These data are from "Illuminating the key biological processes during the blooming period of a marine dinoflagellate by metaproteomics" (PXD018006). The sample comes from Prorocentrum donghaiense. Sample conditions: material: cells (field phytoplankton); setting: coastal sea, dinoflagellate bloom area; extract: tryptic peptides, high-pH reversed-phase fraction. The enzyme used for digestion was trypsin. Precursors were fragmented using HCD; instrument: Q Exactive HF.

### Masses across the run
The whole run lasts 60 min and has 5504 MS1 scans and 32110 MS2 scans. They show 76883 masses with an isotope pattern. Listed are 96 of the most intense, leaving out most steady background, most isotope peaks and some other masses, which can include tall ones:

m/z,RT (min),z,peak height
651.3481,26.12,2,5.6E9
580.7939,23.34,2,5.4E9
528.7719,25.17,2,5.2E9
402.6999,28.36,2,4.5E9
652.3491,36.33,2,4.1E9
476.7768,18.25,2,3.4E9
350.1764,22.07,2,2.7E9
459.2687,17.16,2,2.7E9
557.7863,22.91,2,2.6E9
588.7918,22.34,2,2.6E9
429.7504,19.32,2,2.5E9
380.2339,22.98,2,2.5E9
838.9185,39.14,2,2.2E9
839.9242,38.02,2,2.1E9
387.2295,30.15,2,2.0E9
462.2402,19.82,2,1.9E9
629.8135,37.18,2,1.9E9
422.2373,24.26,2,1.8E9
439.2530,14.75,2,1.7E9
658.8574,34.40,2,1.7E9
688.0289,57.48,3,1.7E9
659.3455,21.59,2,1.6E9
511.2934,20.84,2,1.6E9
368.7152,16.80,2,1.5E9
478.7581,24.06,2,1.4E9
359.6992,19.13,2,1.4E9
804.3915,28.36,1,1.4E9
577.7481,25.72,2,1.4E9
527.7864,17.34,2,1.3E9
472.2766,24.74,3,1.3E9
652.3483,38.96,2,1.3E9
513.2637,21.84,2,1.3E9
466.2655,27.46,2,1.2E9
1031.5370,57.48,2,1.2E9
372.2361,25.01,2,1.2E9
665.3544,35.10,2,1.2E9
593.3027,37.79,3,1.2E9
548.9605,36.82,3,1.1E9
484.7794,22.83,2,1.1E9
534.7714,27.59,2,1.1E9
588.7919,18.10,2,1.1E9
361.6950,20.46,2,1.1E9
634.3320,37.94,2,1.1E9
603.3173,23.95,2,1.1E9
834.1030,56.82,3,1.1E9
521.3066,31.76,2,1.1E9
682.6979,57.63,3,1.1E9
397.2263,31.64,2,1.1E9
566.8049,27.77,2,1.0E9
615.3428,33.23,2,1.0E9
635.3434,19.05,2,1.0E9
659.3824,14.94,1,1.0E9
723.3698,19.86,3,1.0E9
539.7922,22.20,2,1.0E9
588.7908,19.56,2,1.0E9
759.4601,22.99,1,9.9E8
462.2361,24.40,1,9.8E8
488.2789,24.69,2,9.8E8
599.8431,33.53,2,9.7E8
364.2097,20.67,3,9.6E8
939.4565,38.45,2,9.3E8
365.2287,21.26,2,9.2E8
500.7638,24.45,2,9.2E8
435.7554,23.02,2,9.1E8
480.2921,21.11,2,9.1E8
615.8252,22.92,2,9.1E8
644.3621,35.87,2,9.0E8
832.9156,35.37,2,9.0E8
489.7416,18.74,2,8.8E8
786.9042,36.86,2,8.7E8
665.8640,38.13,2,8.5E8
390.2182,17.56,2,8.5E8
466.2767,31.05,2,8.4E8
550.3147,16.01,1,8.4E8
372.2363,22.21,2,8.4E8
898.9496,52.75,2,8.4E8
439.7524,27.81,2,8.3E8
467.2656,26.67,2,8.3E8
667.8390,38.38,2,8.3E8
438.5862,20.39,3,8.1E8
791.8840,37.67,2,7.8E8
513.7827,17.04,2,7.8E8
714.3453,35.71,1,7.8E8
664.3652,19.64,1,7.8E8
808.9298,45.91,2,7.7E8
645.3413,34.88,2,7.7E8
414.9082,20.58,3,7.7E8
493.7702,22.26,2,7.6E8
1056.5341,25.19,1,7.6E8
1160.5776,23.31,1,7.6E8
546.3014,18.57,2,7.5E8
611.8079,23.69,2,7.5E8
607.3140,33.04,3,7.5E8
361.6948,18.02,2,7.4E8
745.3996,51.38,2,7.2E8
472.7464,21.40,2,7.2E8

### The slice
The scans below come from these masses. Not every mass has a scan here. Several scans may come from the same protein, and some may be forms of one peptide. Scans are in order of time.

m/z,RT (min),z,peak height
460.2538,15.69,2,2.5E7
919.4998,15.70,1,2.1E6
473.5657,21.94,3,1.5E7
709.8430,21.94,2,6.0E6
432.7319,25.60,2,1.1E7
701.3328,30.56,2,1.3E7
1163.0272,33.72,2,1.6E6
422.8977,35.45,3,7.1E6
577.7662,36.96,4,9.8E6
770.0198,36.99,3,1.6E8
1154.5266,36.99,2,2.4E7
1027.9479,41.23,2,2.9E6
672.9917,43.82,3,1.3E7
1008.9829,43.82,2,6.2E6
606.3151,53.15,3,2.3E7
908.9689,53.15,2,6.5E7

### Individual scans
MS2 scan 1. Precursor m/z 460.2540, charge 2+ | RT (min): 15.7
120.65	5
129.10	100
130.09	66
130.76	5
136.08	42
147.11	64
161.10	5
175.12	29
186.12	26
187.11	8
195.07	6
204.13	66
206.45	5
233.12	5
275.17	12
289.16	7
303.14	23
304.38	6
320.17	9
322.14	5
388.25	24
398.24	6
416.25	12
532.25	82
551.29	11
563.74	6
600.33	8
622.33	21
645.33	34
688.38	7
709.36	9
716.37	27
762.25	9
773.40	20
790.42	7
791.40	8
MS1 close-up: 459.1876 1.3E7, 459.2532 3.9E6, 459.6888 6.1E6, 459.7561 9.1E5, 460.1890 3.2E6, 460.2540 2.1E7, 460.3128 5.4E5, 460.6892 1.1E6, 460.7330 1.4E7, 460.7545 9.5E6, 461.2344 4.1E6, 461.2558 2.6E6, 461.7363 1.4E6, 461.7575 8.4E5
Ions assigned: y(1) +K = 147.11, y(2) +G = 204.13, y(3) +A = 275.17, y(4) +I = 388.25, y(6) +PD = 600.33, b(2) +YR = 320.17, b(4) +PD = 532.25, b(5) +I = 645.33, b(6) +A = 716.37, b(7) +G = 773.40, y(1)-H2O = 129.10, y(1)-NH3 = 130.09, y(2)-H2O = 186.12, y(2)-NH3 = 187.11, b(2)-NH3 = 303.14, a(6) = 688.38, imm. Y = 136.08
Best candidate: YRPDIAGK
Conf.: fairly high, 90%
Source protein: PABC domain-containing protein (PCOR1329_LOCUS47589, A0ABN9UDC9, Prorocentrum cordatum)

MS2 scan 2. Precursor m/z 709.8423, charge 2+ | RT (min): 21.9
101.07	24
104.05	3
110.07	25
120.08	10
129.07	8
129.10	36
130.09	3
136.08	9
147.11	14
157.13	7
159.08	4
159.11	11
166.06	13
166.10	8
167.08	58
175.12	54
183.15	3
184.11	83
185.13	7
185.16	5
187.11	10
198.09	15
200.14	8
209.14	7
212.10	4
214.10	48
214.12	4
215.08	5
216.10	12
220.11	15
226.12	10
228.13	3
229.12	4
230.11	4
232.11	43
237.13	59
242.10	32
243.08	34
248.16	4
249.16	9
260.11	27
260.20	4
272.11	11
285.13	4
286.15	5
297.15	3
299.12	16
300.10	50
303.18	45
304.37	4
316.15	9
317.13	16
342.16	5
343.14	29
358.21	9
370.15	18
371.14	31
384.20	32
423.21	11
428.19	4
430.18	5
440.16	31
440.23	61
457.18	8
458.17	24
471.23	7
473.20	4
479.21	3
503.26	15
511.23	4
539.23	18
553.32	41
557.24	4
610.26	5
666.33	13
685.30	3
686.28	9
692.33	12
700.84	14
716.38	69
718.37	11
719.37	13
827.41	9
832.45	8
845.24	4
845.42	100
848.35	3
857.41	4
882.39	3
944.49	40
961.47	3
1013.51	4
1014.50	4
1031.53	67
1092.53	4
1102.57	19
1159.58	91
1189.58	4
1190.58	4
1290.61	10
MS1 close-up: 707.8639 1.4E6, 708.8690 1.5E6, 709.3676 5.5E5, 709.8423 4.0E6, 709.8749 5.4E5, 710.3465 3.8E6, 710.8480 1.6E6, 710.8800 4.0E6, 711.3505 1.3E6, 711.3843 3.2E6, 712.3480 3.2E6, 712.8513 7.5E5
Ions assigned: y(1) +R = 175.12, y(2) +Q = 303.18, y(3) +H = 440.23, y(4) +L = 553.32, y(5) +Y = 716.38, y(6) +E = 845.42, y(7) +V = 944.49, y(8) +S = 1031.53, y(9) +A = 1102.57, y(10) +G = 1159.58, y(11) +M = 1290.61, b(2) +QM = 260.11, b(3) +G = 317.13, y(2)-NH3 = 286.15, y(6)-H2O = 827.41, y(8)-H2O = 1013.51, y(8)-NH3 = 1014.50, b(2)-H2O = 242.10, b(2)-NH3 = 243.08, b(3)-H2O = 299.12, b(3)-NH3 = 300.10, b(4)-H2O = 370.15, b(4)-NH3 = 371.14, b(5)-H2O = 457.18, b(5)-NH3 = 458.17, b(6)-NH3 = 557.24, b(7)-NH3 = 686.28, b(8)-H2O = 848.35, a(1) = 101.07, a(2) = 232.11, precursor-H2O++ = 700.84, internal GA = 129.07, internal AS = 159.08, internal SV-CO = 159.11, internal SV = 187.11, internal GAS-H2O = 198.09, internal GAS = 216.10, internal VE = 229.12, internal SVE = 316.15, internal SVEY = 479.21, imm. M = 104.05, imm. H = 110.07, imm. Y = 136.08
Best candidate: QMGASVEYLHQR
Conf.: high, 99%
Source protein: Protein kinase domain-containing protein (PCOR1329_LOCUS54399, A0ABN9V3S5, Prorocentrum cordatum)

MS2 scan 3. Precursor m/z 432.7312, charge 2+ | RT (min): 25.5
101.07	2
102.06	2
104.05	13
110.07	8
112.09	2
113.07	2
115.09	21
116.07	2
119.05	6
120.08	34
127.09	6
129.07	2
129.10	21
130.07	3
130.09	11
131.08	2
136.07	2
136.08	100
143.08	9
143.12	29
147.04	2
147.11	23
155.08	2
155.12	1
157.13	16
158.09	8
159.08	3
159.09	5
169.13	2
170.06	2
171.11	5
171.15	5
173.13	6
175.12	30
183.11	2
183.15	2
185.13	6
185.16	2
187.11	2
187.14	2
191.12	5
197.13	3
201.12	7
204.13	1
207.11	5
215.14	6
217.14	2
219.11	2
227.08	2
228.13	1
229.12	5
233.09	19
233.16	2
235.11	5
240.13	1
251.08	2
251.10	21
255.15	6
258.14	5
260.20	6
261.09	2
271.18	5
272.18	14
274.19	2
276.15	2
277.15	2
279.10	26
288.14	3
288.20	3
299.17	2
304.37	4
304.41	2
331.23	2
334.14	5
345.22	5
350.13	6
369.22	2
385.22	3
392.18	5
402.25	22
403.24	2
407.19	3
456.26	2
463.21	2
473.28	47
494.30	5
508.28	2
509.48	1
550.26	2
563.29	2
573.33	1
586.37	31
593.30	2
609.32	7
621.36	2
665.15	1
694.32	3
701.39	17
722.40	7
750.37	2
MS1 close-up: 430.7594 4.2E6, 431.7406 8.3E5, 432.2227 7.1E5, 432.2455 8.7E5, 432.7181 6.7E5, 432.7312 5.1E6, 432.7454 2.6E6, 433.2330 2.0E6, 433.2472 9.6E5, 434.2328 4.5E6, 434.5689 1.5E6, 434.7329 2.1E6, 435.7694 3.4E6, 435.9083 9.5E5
Ions assigned: y(1) +R = 175.12, y(2) +L = 288.20, y(3) +G = 345.22, y(4) +G = 402.25, y(5) +A = 473.28, y(6) +L = 586.37, b(2) +DY = 279.10, b(3) +L = 392.18, b(4) +A = 463.21, y(1)-NH3 = 158.09, y(2)-NH3 = 271.18, y(4)-NH3 = 385.22, y(5)-NH3 = 456.26, a(2) = 251.10, internal AG-CO = 101.07, internal AG = 129.07, internal GL-CO = 143.12, internal LA-CO = 157.13, internal GL = 171.11, internal LA = 185.13, internal GGL = 228.13, internal YL = 277.15, internal LAGG = 299.17, imm. R-NH3 = 112.09, imm. Y = 136.08
Best candidate: DYLAGGLR
Conf.: fairly high, 90%
Source protein: Uncharacterized protein (PCOR1329_LOCUS75231, A0ABN9XBV8, Prorocentrum cordatum)

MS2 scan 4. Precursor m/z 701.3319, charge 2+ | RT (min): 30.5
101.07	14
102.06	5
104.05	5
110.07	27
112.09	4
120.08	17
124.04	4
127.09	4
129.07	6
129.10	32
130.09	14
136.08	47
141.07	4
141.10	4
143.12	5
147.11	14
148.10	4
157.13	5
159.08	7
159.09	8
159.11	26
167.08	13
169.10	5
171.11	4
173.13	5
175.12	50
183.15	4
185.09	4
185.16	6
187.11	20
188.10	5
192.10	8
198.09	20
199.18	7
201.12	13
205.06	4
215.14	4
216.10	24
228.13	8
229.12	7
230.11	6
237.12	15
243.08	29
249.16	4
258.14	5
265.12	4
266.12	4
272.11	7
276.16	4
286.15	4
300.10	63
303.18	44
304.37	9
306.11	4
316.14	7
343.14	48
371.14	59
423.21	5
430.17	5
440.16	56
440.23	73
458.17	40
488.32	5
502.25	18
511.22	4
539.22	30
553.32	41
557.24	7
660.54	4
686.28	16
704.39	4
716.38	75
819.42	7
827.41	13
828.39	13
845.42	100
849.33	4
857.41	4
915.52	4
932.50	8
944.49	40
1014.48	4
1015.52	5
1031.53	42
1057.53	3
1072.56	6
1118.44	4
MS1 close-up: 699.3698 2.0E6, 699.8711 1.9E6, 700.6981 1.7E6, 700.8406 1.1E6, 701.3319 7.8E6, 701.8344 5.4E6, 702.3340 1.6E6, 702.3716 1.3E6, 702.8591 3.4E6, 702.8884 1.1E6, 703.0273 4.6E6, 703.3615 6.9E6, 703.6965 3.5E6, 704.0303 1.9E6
Relative to scan 2, this peptide measures about 17.02 Da lighter. The peaks in common include that scan's y(1), y(2), y(3), y(4), y(5), y(6), y(7) and y(8). Shifted by that mass: that scan's b(2) to 243.08, b(3) to 300.10.
Ions assigned: y(1) +R = 175.12, y(2) +Q = 303.18, y(3) +H = 440.23, y(4) +L = 553.32, y(5) +Y = 716.38, y(6) +E = 845.42, y(7) +V = 944.49, y(8) +S = 1031.53, b(2) +[Gln->pyro-Glu]-QM = 243.08, b(3) +G = 300.10, b(4) +A = 371.14, b(5) +S = 458.17, b(6) +V = 557.24, b(7) +E = 686.28, y(2)-NH3 = 286.15, y(6)-H2O = 827.41, y(6)-NH3 = 828.39, b(5)-H2O = 440.16, b(6)-H2O = 539.22, a(3) = 272.11, a(4) = 343.14, a(5) = 430.17, internal GA = 129.07, internal AS-H2O = 141.07, internal AS = 159.08, internal SV-CO = 159.11, internal SV-H2O = 169.10, internal SV = 187.11, internal GAS-H2O = 198.09, internal VE-CO = 201.12, internal GAS = 216.10, internal VE = 229.12, internal ASV = 258.14, internal HQ = 266.12, imm. Q = 101.07, imm. E = 102.06, imm. M = 104.05, imm. H = 110.07, imm. R-NH3 = 112.09, imm. Y = 136.08
Best candidate: [Gln->pyro-Glu]-QMGASVEYLHQR
Conf.: high, 99%
Source protein: Protein kinase domain-containing protein (PCOR1329_LOCUS54399, A0ABN9V3S5, Prorocentrum cordatum)

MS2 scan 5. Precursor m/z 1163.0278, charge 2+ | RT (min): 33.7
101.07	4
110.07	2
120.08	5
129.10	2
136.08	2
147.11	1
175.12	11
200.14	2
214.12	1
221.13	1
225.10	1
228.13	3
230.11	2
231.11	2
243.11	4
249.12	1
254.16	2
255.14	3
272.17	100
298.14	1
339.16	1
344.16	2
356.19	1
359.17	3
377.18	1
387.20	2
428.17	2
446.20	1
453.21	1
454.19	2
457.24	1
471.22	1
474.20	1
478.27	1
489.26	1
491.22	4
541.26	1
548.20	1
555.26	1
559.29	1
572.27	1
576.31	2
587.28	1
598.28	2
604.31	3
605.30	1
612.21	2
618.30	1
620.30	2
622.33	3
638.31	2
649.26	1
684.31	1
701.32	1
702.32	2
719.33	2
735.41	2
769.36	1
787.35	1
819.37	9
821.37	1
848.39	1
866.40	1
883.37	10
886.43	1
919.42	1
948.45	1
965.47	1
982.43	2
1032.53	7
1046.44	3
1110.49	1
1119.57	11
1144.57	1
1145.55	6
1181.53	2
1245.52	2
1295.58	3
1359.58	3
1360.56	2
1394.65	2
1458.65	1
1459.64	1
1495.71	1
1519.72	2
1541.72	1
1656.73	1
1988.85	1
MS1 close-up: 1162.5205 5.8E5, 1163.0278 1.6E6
Ions assigned: y(1) +R = 175.12, y(2) +P = 272.17, y(3) +D = 387.20, y(5) +M[Oxidation]D = 649.26, y(7) +PH = 883.37, y(8) +Y = 1046.44, y(10) +AQ = 1245.52, y(11) +N = 1359.58, y(12) +V = 1458.65, b(2) +FT = 249.12, b(3) +Q = 377.18, b(4) +N = 491.22, b(5) +L = 604.31, b(6) +D = 719.33, b(7) +F = 866.40, b(8) +V = 965.47, y(2)-H2O = 254.16, y(2)-NH3 = 255.14, y(7)-CH4SO = 819.37, y(8)-CH4SO = 982.43, y(9)-CH4SO = 1110.49, y(10)-CH4SO = 1181.53, y(11)-CH4SO = 1295.58, y(12)-CH4SO = 1394.65, y(13)-CH4SO = 1541.72, y(14)-CH4SO = 1656.73, b(2)-H2O = 231.11, b(3)-H2O = 359.17, b(4)-NH3 = 474.20, b(5)-NH3 = 587.28, b(6)-H2O = 701.32, b(6)-NH3 = 702.32, b(7)-H2O = 848.39, b(8)-NH3 = 948.45, a(2) = 221.13, a(5) = 576.31, internal NL-CO = 200.14, internal VN = 214.12, internal NL = 228.13, internal TQ = 230.11, internal QN = 243.11, internal TQN = 344.16, internal QNL = 356.19, internal TQNL = 457.24, internal QNLD = 471.22, internal PHM[Oxidation]DD = 612.21, imm. Q = 101.07, imm. H = 110.07, imm. F = 120.08, imm. Y = 136.08
Best candidate: FTQNLDFVNAQYPHM[Oxidation]DDPR selected as M+1
Conf.: fairly high, 95%
Source protein: Uncharacterized protein (PCOR1329_LOCUS38110, A0ABN9TDT1, Prorocentrum cordatum)

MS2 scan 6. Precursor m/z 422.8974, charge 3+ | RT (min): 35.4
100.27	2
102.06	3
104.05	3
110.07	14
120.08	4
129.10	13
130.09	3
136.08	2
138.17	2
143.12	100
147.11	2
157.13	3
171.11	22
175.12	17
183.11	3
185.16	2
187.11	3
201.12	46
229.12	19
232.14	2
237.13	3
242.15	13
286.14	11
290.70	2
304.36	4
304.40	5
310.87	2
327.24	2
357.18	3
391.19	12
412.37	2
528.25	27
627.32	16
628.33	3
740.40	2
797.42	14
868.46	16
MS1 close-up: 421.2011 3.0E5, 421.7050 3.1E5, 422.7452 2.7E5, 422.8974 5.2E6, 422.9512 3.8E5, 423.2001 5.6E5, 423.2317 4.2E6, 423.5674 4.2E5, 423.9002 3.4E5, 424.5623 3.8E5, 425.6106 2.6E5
Ions assigned: y(1) +R = 175.12, y(3) +SE = 391.19, y(4) +H = 528.25, y(5) +V = 627.32, y(6) +L = 740.40, y(7) +G = 797.42, y(8) +A = 868.46, b(2) +GL = 171.11, b(3) +D = 286.14, a(2) = 143.12, internal LD-CO = 201.12, internal LD = 229.12, internal VH = 237.13, internal LAG = 242.15, internal DLAG = 357.18, imm. E = 102.06, imm. H = 110.07
Best candidate: GLDLAGLVHSER
Conf.: high, 99%
Source protein: Metalloendopeptidase (PCOR1329_LOCUS43368, A0ABN9U100, Prorocentrum cordatum)

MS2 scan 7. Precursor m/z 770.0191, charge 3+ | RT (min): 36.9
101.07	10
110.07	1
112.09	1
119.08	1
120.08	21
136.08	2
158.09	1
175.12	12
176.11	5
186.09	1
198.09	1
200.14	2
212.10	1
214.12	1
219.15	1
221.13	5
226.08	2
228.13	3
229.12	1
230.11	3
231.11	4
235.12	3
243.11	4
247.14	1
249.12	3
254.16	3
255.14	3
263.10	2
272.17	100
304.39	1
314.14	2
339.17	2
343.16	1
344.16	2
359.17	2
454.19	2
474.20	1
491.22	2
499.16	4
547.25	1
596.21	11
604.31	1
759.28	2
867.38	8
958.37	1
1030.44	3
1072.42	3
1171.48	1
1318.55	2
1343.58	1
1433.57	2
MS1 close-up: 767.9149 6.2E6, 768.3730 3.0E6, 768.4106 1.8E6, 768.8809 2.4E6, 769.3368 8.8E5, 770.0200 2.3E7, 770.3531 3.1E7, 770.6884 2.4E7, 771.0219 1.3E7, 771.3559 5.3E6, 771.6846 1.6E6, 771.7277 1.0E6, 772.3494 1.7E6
Ions assigned: y(1) +R = 175.12, y(2) +P = 272.17, y(7) = 867.38, y(8) +Y = 1030.44, y(11) +NAQ = 1343.58, b(2) +FT = 249.12, b(4) +QN = 491.22, b(5) +L = 604.31, y(1)-NH3 = 158.09, y(2)-H2O = 254.16, y(2)-NH3 = 255.14, b(2)-H2O = 231.11, b(3)-H2O = 359.17, b(4)-NH3 = 474.20, a(2) = 221.13, internal NA = 186.09, internal NL-CO = 200.14, internal TQ-H2O = 212.10, internal VN = 214.12, internal FV-CO = 219.15, internal NL = 228.13, internal LD = 229.12, internal TQ = 230.11, internal PH = 235.12, internal QN = 243.11, internal FV = 247.14, internal DF = 263.10, internal NAQ = 314.14, internal NLD = 343.16, internal TQN = 344.16, internal HMDD = 499.16, internal PHMDD = 596.21, imm. Q = 101.07, imm. H = 110.07, imm. R-NH3 = 112.09, imm. F = 120.08, imm. Y = 136.08
Best candidate: FTQNLDFVNAQYPHMDDPR
Conf.: fairly high, 90%
Source protein: Uncharacterized protein (PCOR1329_LOCUS38110, A0ABN9TDT1, Prorocentrum cordatum)

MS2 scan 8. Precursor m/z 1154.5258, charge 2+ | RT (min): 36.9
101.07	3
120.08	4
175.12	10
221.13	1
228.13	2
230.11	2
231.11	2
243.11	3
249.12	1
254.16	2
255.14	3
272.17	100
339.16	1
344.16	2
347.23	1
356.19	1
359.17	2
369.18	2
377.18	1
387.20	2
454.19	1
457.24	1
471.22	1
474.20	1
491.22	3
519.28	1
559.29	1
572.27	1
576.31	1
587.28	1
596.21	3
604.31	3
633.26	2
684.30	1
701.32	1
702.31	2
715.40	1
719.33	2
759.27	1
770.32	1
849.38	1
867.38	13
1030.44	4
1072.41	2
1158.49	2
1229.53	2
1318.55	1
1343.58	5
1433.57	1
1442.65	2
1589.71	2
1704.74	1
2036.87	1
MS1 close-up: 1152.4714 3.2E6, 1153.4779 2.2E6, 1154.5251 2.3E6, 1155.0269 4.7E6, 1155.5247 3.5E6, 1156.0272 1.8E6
The same neutral mass as scan 7, in a different charge state and at about the same time. The peaks in common include that scan's b(2), b(4), b(5), y(1), y(2), y(7), y(8) and y(11).
Ions assigned: y(1) +R = 175.12, y(2) +P = 272.17, y(3) +D = 387.20, y(5) +MD = 633.26, y(6) +H = 770.32, y(7) +P = 867.38, y(8) +Y = 1030.44, y(9) +Q = 1158.49, y(10) +A = 1229.53, y(11) +N = 1343.58, y(12) +V = 1442.65, y(13) +F = 1589.71, y(14) +D = 1704.74, b(2) +FT = 249.12, b(3) +Q = 377.18, b(4) +N = 491.22, b(5) +L = 604.31, b(6) +D = 719.33, b(17) = 2036.87, y(2)-H2O = 254.16, y(2)-NH3 = 255.14, b(2)-H2O = 231.11, b(3)-H2O = 359.17, b(4)-NH3 = 474.20, b(5)-NH3 = 587.28, b(6)-H2O = 701.32, b(6)-NH3 = 702.31, b(7)-NH3 = 849.38, a(2) = 221.13, a(5) = 576.31, internal NL = 228.13, internal TQ = 230.11, internal QN = 243.11, internal TQN = 344.16, internal QNL = 356.19, internal TQNL = 457.24, internal QNLD = 471.22, internal PHMDD = 596.21, imm. Q = 101.07, imm. F = 120.08
Best candidate: FTQNLDFVNAQYPHMDDPR
Conf.: high, 99%
Source protein: Uncharacterized protein (PCOR1329_LOCUS38110, A0ABN9TDT1, Prorocentrum cordatum)

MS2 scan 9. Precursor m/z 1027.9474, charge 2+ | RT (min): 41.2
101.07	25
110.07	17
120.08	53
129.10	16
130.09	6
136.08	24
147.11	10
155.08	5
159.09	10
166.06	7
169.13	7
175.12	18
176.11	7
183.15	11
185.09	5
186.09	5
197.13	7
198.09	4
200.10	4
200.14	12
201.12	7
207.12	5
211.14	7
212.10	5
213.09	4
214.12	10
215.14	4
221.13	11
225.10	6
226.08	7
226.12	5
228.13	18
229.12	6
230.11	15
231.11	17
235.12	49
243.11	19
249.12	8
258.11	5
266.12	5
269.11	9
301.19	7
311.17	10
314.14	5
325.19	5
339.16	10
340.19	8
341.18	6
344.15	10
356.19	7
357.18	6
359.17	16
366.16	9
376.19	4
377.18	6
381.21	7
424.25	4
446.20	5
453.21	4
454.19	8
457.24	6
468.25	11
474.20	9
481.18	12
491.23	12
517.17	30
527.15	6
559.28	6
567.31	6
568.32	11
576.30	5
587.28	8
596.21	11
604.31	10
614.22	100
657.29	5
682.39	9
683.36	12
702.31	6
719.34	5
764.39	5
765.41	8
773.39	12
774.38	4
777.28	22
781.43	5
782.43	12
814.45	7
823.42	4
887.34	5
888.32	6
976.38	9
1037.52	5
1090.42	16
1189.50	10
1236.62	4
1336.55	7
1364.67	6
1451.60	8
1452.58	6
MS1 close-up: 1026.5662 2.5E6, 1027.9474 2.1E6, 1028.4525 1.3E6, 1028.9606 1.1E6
Against scan 7, the neutral mass is about 253.16 Da lighter. The peaks in common include that scan's b(2), b(4) and b(5). Moved by the same mass: scan 7's y(7) to 614.22 (y(5) here), y(8) to 777.28 (y(6) here), y(11) to 1090.42 (y(9) here).
Ions assigned: y(4) = 517.17, y(5) +P = 614.22, y(6) +Y = 777.28, y(8) +AQ = 976.38, y(9) +N = 1090.42, y(10) +V = 1189.50, y(11) +F = 1336.55, y(12) +D = 1451.60, b(2) +FT = 249.12, b(3) +Q = 377.18, b(4) +N = 491.23, b(5) +L = 604.31, b(6) +D = 719.34, y(5)-H2O = 596.21, y(7)-H2O = 887.34, y(7)-NH3 = 888.32, b(2)-H2O = 231.11, b(3)-H2O = 359.17, b(4)-NH3 = 474.20, b(5)-NH3 = 587.28, b(6)-NH3 = 702.31, a(2) = 221.13, internal NA = 186.09, internal AQ = 200.10, internal NL-CO = 200.14, internal LD-CO = 201.12, internal PH-CO = 207.12, internal TQ-H2O = 212.10, internal VN = 214.12, internal NL = 228.13, internal LD = 229.12, internal TQ = 230.11, internal PH = 235.12, internal QN = 243.11, internal HM = 269.11, internal NAQ = 314.14, internal QNL = 356.19, internal PHM = 366.16, internal LDF = 376.19, internal TQNL = 457.24, internal PHMD = 481.18, imm. Q = 101.07, imm. H = 110.07, imm. F = 120.08, imm. Y = 136.08
Best candidate: FTQNLDFVNAQYPHMDD
Conf.: high, 99%
Source protein: Uncharacterized protein (PCOR1329_LOCUS38110, A0ABN9TDT1, Prorocentrum cordatum)

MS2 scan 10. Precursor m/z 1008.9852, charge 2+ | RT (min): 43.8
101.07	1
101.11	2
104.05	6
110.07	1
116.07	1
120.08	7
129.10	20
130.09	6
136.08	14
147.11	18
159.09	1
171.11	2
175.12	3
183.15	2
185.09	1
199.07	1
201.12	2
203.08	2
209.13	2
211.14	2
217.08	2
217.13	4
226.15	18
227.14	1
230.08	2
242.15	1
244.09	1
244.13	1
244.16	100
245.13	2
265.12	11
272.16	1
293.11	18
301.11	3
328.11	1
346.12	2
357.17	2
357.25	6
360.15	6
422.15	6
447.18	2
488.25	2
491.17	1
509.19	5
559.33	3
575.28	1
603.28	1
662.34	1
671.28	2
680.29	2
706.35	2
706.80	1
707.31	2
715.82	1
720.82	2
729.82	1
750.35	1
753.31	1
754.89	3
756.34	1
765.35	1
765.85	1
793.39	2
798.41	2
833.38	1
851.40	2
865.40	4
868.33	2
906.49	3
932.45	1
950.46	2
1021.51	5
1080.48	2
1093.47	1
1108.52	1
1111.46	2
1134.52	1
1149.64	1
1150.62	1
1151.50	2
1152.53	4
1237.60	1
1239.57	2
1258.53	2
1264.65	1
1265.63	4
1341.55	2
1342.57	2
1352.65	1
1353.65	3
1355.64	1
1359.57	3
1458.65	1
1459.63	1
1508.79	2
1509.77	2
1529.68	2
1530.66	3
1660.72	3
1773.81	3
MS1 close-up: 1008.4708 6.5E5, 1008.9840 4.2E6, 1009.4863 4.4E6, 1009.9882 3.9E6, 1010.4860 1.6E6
Ions assigned: y(1) +K = 147.11, y(2) +P = 244.16, y(3) +I = 357.25, y(5) +AM = 559.33, y(10) = 1149.64, y(11) +D = 1264.65, y(13) +PF = 1508.79, y(13)++ = 754.89, y(14)++ +S = 798.41, b(2) +YE = 293.11, b(3) +E = 422.15, b(4) +S = 509.19, b(6) +PF = 753.31, b(7) +D = 868.33, b(9) +KD = 1111.46, b(10) +F = 1258.53, b(11) +T = 1359.57, b(11)++ = 680.29, b(12) +V = 1458.65, b(12)++ = 729.82, b(13) +A = 1529.68, b(13)++ = 765.35, b(14) +M = 1660.72, b(15) +I = 1773.81, y(1)-H2O = 129.10, y(1)-NH3 = 130.09, y(2)-H2O = 226.15, y(2)-NH3 = 227.14, b(4)-H2O = 491.17, b(11)-H2O = 1341.55, b(11)-NH3 = 1342.57, b(11)-H2O++ = 671.28, b(12)-H2O++ = 720.82, b(13)-H2O++ = 756.34, a(2) = 265.12, internal VA = 171.11, internal IP-CO = 183.15, internal SP = 185.09, internal ES-H2O = 199.07, internal TV = 201.12, internal AM = 203.08, internal IP = 211.14, internal ES = 217.08, internal PF-CO = 217.13, internal PF = 245.13, internal EES-H2O = 328.11, internal EES = 346.12, internal PFD = 360.15, internal SPFD = 447.18, internal PFDK = 488.25, internal PFDKD = 603.28, internal PFDKDF = 750.35, imm. K = 101.11, imm. M = 104.05, imm. F = 120.08, imm. Y = 136.08, b(13)++ iso1 = 765.85
Best candidate: YEESPFDKDFTVAMIPK
Conf.: high, 99%
Source protein: Multifunctional methyltransferase subunit TRM112-like protein (PCOR1329_LOCUS51295, A0ABN9USK4, Prorocentrum cordatum)

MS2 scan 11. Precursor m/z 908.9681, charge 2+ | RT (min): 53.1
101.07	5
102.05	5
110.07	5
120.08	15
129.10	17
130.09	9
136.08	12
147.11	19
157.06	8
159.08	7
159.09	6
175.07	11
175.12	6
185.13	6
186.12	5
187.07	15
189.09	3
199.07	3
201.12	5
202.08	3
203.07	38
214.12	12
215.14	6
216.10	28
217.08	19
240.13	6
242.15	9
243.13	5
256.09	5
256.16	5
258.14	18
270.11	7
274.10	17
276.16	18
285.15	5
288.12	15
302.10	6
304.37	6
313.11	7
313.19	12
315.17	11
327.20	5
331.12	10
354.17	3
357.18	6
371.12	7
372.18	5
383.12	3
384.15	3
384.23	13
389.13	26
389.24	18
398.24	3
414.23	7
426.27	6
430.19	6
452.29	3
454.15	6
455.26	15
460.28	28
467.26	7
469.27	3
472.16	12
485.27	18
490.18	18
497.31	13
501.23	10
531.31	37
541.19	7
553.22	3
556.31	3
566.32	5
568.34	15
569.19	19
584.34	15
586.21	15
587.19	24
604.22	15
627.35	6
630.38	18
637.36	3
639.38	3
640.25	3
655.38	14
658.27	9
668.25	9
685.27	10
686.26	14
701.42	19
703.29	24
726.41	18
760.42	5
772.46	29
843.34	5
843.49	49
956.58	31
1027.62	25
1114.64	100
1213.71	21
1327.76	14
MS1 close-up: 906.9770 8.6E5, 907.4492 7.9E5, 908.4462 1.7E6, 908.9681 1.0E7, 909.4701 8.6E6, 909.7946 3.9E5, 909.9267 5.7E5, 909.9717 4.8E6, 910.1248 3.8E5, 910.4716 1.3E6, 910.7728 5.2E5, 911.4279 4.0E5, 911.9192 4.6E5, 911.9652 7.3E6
Ions assigned: y(1) +K = 147.11, y(2) +E = 276.16, y(3) +I = 389.24, y(4) +A = 460.28, y(5) +A = 531.31, y(6) +V = 630.38, y(7) +A = 701.42, y(8) +A = 772.46, y(9) +A = 843.49, y(10) +L = 956.58, y(11) +A = 1027.62, y(12) +S = 1114.64, y(13) +V = 1213.71, y(14) +N = 1327.76, b(2) +SD = 203.07, b(3) +A = 274.10, b(4) +D = 389.13, b(5) +T = 490.18, b(6) +N = 604.22, b(7) +V = 703.29, y(1)-H2O = 129.10, y(1)-NH3 = 130.09, y(2)-H2O = 258.14, y(14)-H2O++ = 655.38, b(3)-H2O = 256.09, b(4)-H2O = 371.12, b(5)-H2O = 472.16, b(6)-H2O = 586.21, b(6)-NH3 = 587.19, b(7)-H2O = 685.27, b(7)-NH3 = 686.26, b(9)-H2O = 843.34, a(2) = 175.07, internal SA = 159.08, internal AL = 185.13, internal NV-CO = 186.12, internal DA = 187.07, internal DT-CO = 189.09, internal DT-H2O = 199.07, internal NV = 214.12, internal IE-CO = 215.14, internal TN = 216.10, internal DT = 217.08, internal AAV = 242.15, internal IE = 243.13, internal ALA = 256.16, internal ADT-H2O = 270.11, internal ADT = 288.12, internal DAD = 302.10, internal DTN-H2O = 313.11, internal AAAV = 313.19, internal TNV = 315.17, internal ALAA = 327.20, internal DTN = 331.12, internal NVSA = 372.18, internal DTNV = 430.19, imm. E = 102.05
Best candidate: SDADTNVSALAAAVAAIEK
Conf.: high, 99%
Source protein: Uncharacterized protein (PCOR1329_LOCUS77234, A0ABN9XJH1, Prorocentrum cordatum)

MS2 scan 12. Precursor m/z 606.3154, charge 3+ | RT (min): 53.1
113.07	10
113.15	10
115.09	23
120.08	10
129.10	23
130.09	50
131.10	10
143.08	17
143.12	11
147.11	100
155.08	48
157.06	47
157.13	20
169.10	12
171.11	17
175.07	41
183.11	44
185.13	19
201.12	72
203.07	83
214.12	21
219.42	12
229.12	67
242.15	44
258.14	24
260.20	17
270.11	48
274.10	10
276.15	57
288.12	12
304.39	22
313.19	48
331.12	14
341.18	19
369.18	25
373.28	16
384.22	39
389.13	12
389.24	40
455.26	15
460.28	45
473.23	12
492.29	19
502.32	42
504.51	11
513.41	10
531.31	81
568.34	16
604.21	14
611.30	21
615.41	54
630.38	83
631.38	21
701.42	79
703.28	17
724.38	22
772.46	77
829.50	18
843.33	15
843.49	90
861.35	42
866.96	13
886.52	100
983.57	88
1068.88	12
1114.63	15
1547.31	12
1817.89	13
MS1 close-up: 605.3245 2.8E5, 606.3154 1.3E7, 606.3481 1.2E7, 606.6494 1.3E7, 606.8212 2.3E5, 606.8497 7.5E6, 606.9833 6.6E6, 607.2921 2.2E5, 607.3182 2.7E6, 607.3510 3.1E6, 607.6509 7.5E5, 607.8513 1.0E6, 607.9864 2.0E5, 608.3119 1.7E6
Same neutral mass as scan 11, at another charge and at about the same time. Shared peaks include that scan's y(3), y(4), y(5), y(6), y(7), y(8), y(9) and y(12).
Ions assigned: y(1) +K = 147.11, y(2) +E = 276.15, y(3) +I = 389.24, y(4) +A = 460.28, y(5) +A = 531.31, y(6) +V = 630.38, y(7) +A = 701.42, y(8) +A = 772.46, y(9) +A = 843.49, y(12) +SAL = 1114.63, b(2) +SD = 203.07, b(3) +A = 274.10, b(4) +D = 389.13, b(6) +TN = 604.21, b(7) +V = 703.28, b(9) +SA = 861.35, y(1)-H2O = 129.10, y(1)-NH3 = 130.09, y(2)-H2O = 258.14, b(9)-H2O = 843.33, a(2) = 175.07, internal AA-CO = 115.09, internal AA = 143.08, internal AV-CO = 143.12, internal AL-CO = 157.13, internal AV = 171.11, internal AL = 185.13, internal NV = 214.12, internal AAV = 242.15, internal ADT-H2O = 270.11, internal ADT = 288.12, internal AAAV = 313.19
Best candidate: SDADTNVSALAAAVAAIEK
Conf.: high, 99%
Source protein: Uncharacterized protein (PCOR1329_LOCUS77234, A0ABN9XJH1, Prorocentrum cordatum)

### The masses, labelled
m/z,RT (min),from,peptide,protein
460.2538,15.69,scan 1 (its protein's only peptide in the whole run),YRPDIAGK,PABC domain-containing protein (A0ABN9UDC9) (rests on one peptide)
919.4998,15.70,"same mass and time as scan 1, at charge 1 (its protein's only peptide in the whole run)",YRPDIAGK,PABC domain-containing protein (A0ABN9UDC9) (rests on one peptide)
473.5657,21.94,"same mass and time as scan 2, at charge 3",QMGASVEYLHQR,Protein kinase domain-containing protein (A0ABN9V3S5)
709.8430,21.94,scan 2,QMGASVEYLHQR,Protein kinase domain-containing protein (A0ABN9V3S5)
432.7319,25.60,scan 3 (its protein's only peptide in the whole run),DYLAGGLR,Uncharacterized protein (A0ABN9XBV8) (rests on one peptide)
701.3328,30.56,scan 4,[Gln->pyro-Glu]-QMGASVEYLHQR,Protein kinase domain-containing protein (A0ABN9V3S5)
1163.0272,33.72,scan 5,FTQNLDFVNAQYPHM[Oxidation]DDPR selected as M+1,Uncharacterized protein (A0ABN9TDT1)
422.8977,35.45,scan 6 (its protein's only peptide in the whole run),GLDLAGLVHSER,Metalloendopeptidase (A0ABN9U100) (rests on one peptide)
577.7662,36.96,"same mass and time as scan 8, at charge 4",FTQNLDFVNAQYPHMDDPR,Uncharacterized protein (A0ABN9TDT1)
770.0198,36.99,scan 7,FTQNLDFVNAQYPHMDDPR,Uncharacterized protein (A0ABN9TDT1)
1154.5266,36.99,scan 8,FTQNLDFVNAQYPHMDDPR,Uncharacterized protein (A0ABN9TDT1)
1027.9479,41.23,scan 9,FTQNLDFVNAQYPHMDD,Uncharacterized protein (A0ABN9TDT1)
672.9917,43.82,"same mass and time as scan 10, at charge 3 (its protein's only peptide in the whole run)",YEESPFDKDFTVAMIPK,Multifunctional methyltransferase subunit TRM112-like protein (A0ABN9USK4) (rests on one peptide)
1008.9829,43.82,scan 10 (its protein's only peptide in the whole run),YEESPFDKDFTVAMIPK,Multifunctional methyltransferase subunit TRM112-like protein (A0ABN9USK4) (rests on one peptide)
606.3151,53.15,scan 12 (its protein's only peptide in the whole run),SDADTNVSALAAAVAAIEK,Uncharacterized protein (A0ABN9XJH1) (rests on one peptide)
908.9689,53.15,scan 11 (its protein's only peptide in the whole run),SDADTNVSALAAAVAAIEK,Uncharacterized protein (A0ABN9XJH1) (rests on one peptide)

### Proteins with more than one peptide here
- Scans 5, 7, 8 and 9: 2 peptides of Uncharacterized protein (PCOR1329_LOCUS38110, A0ABN9TDT1, Prorocentrum cordatum). These scans cover residues 840-858 of its 933 residues.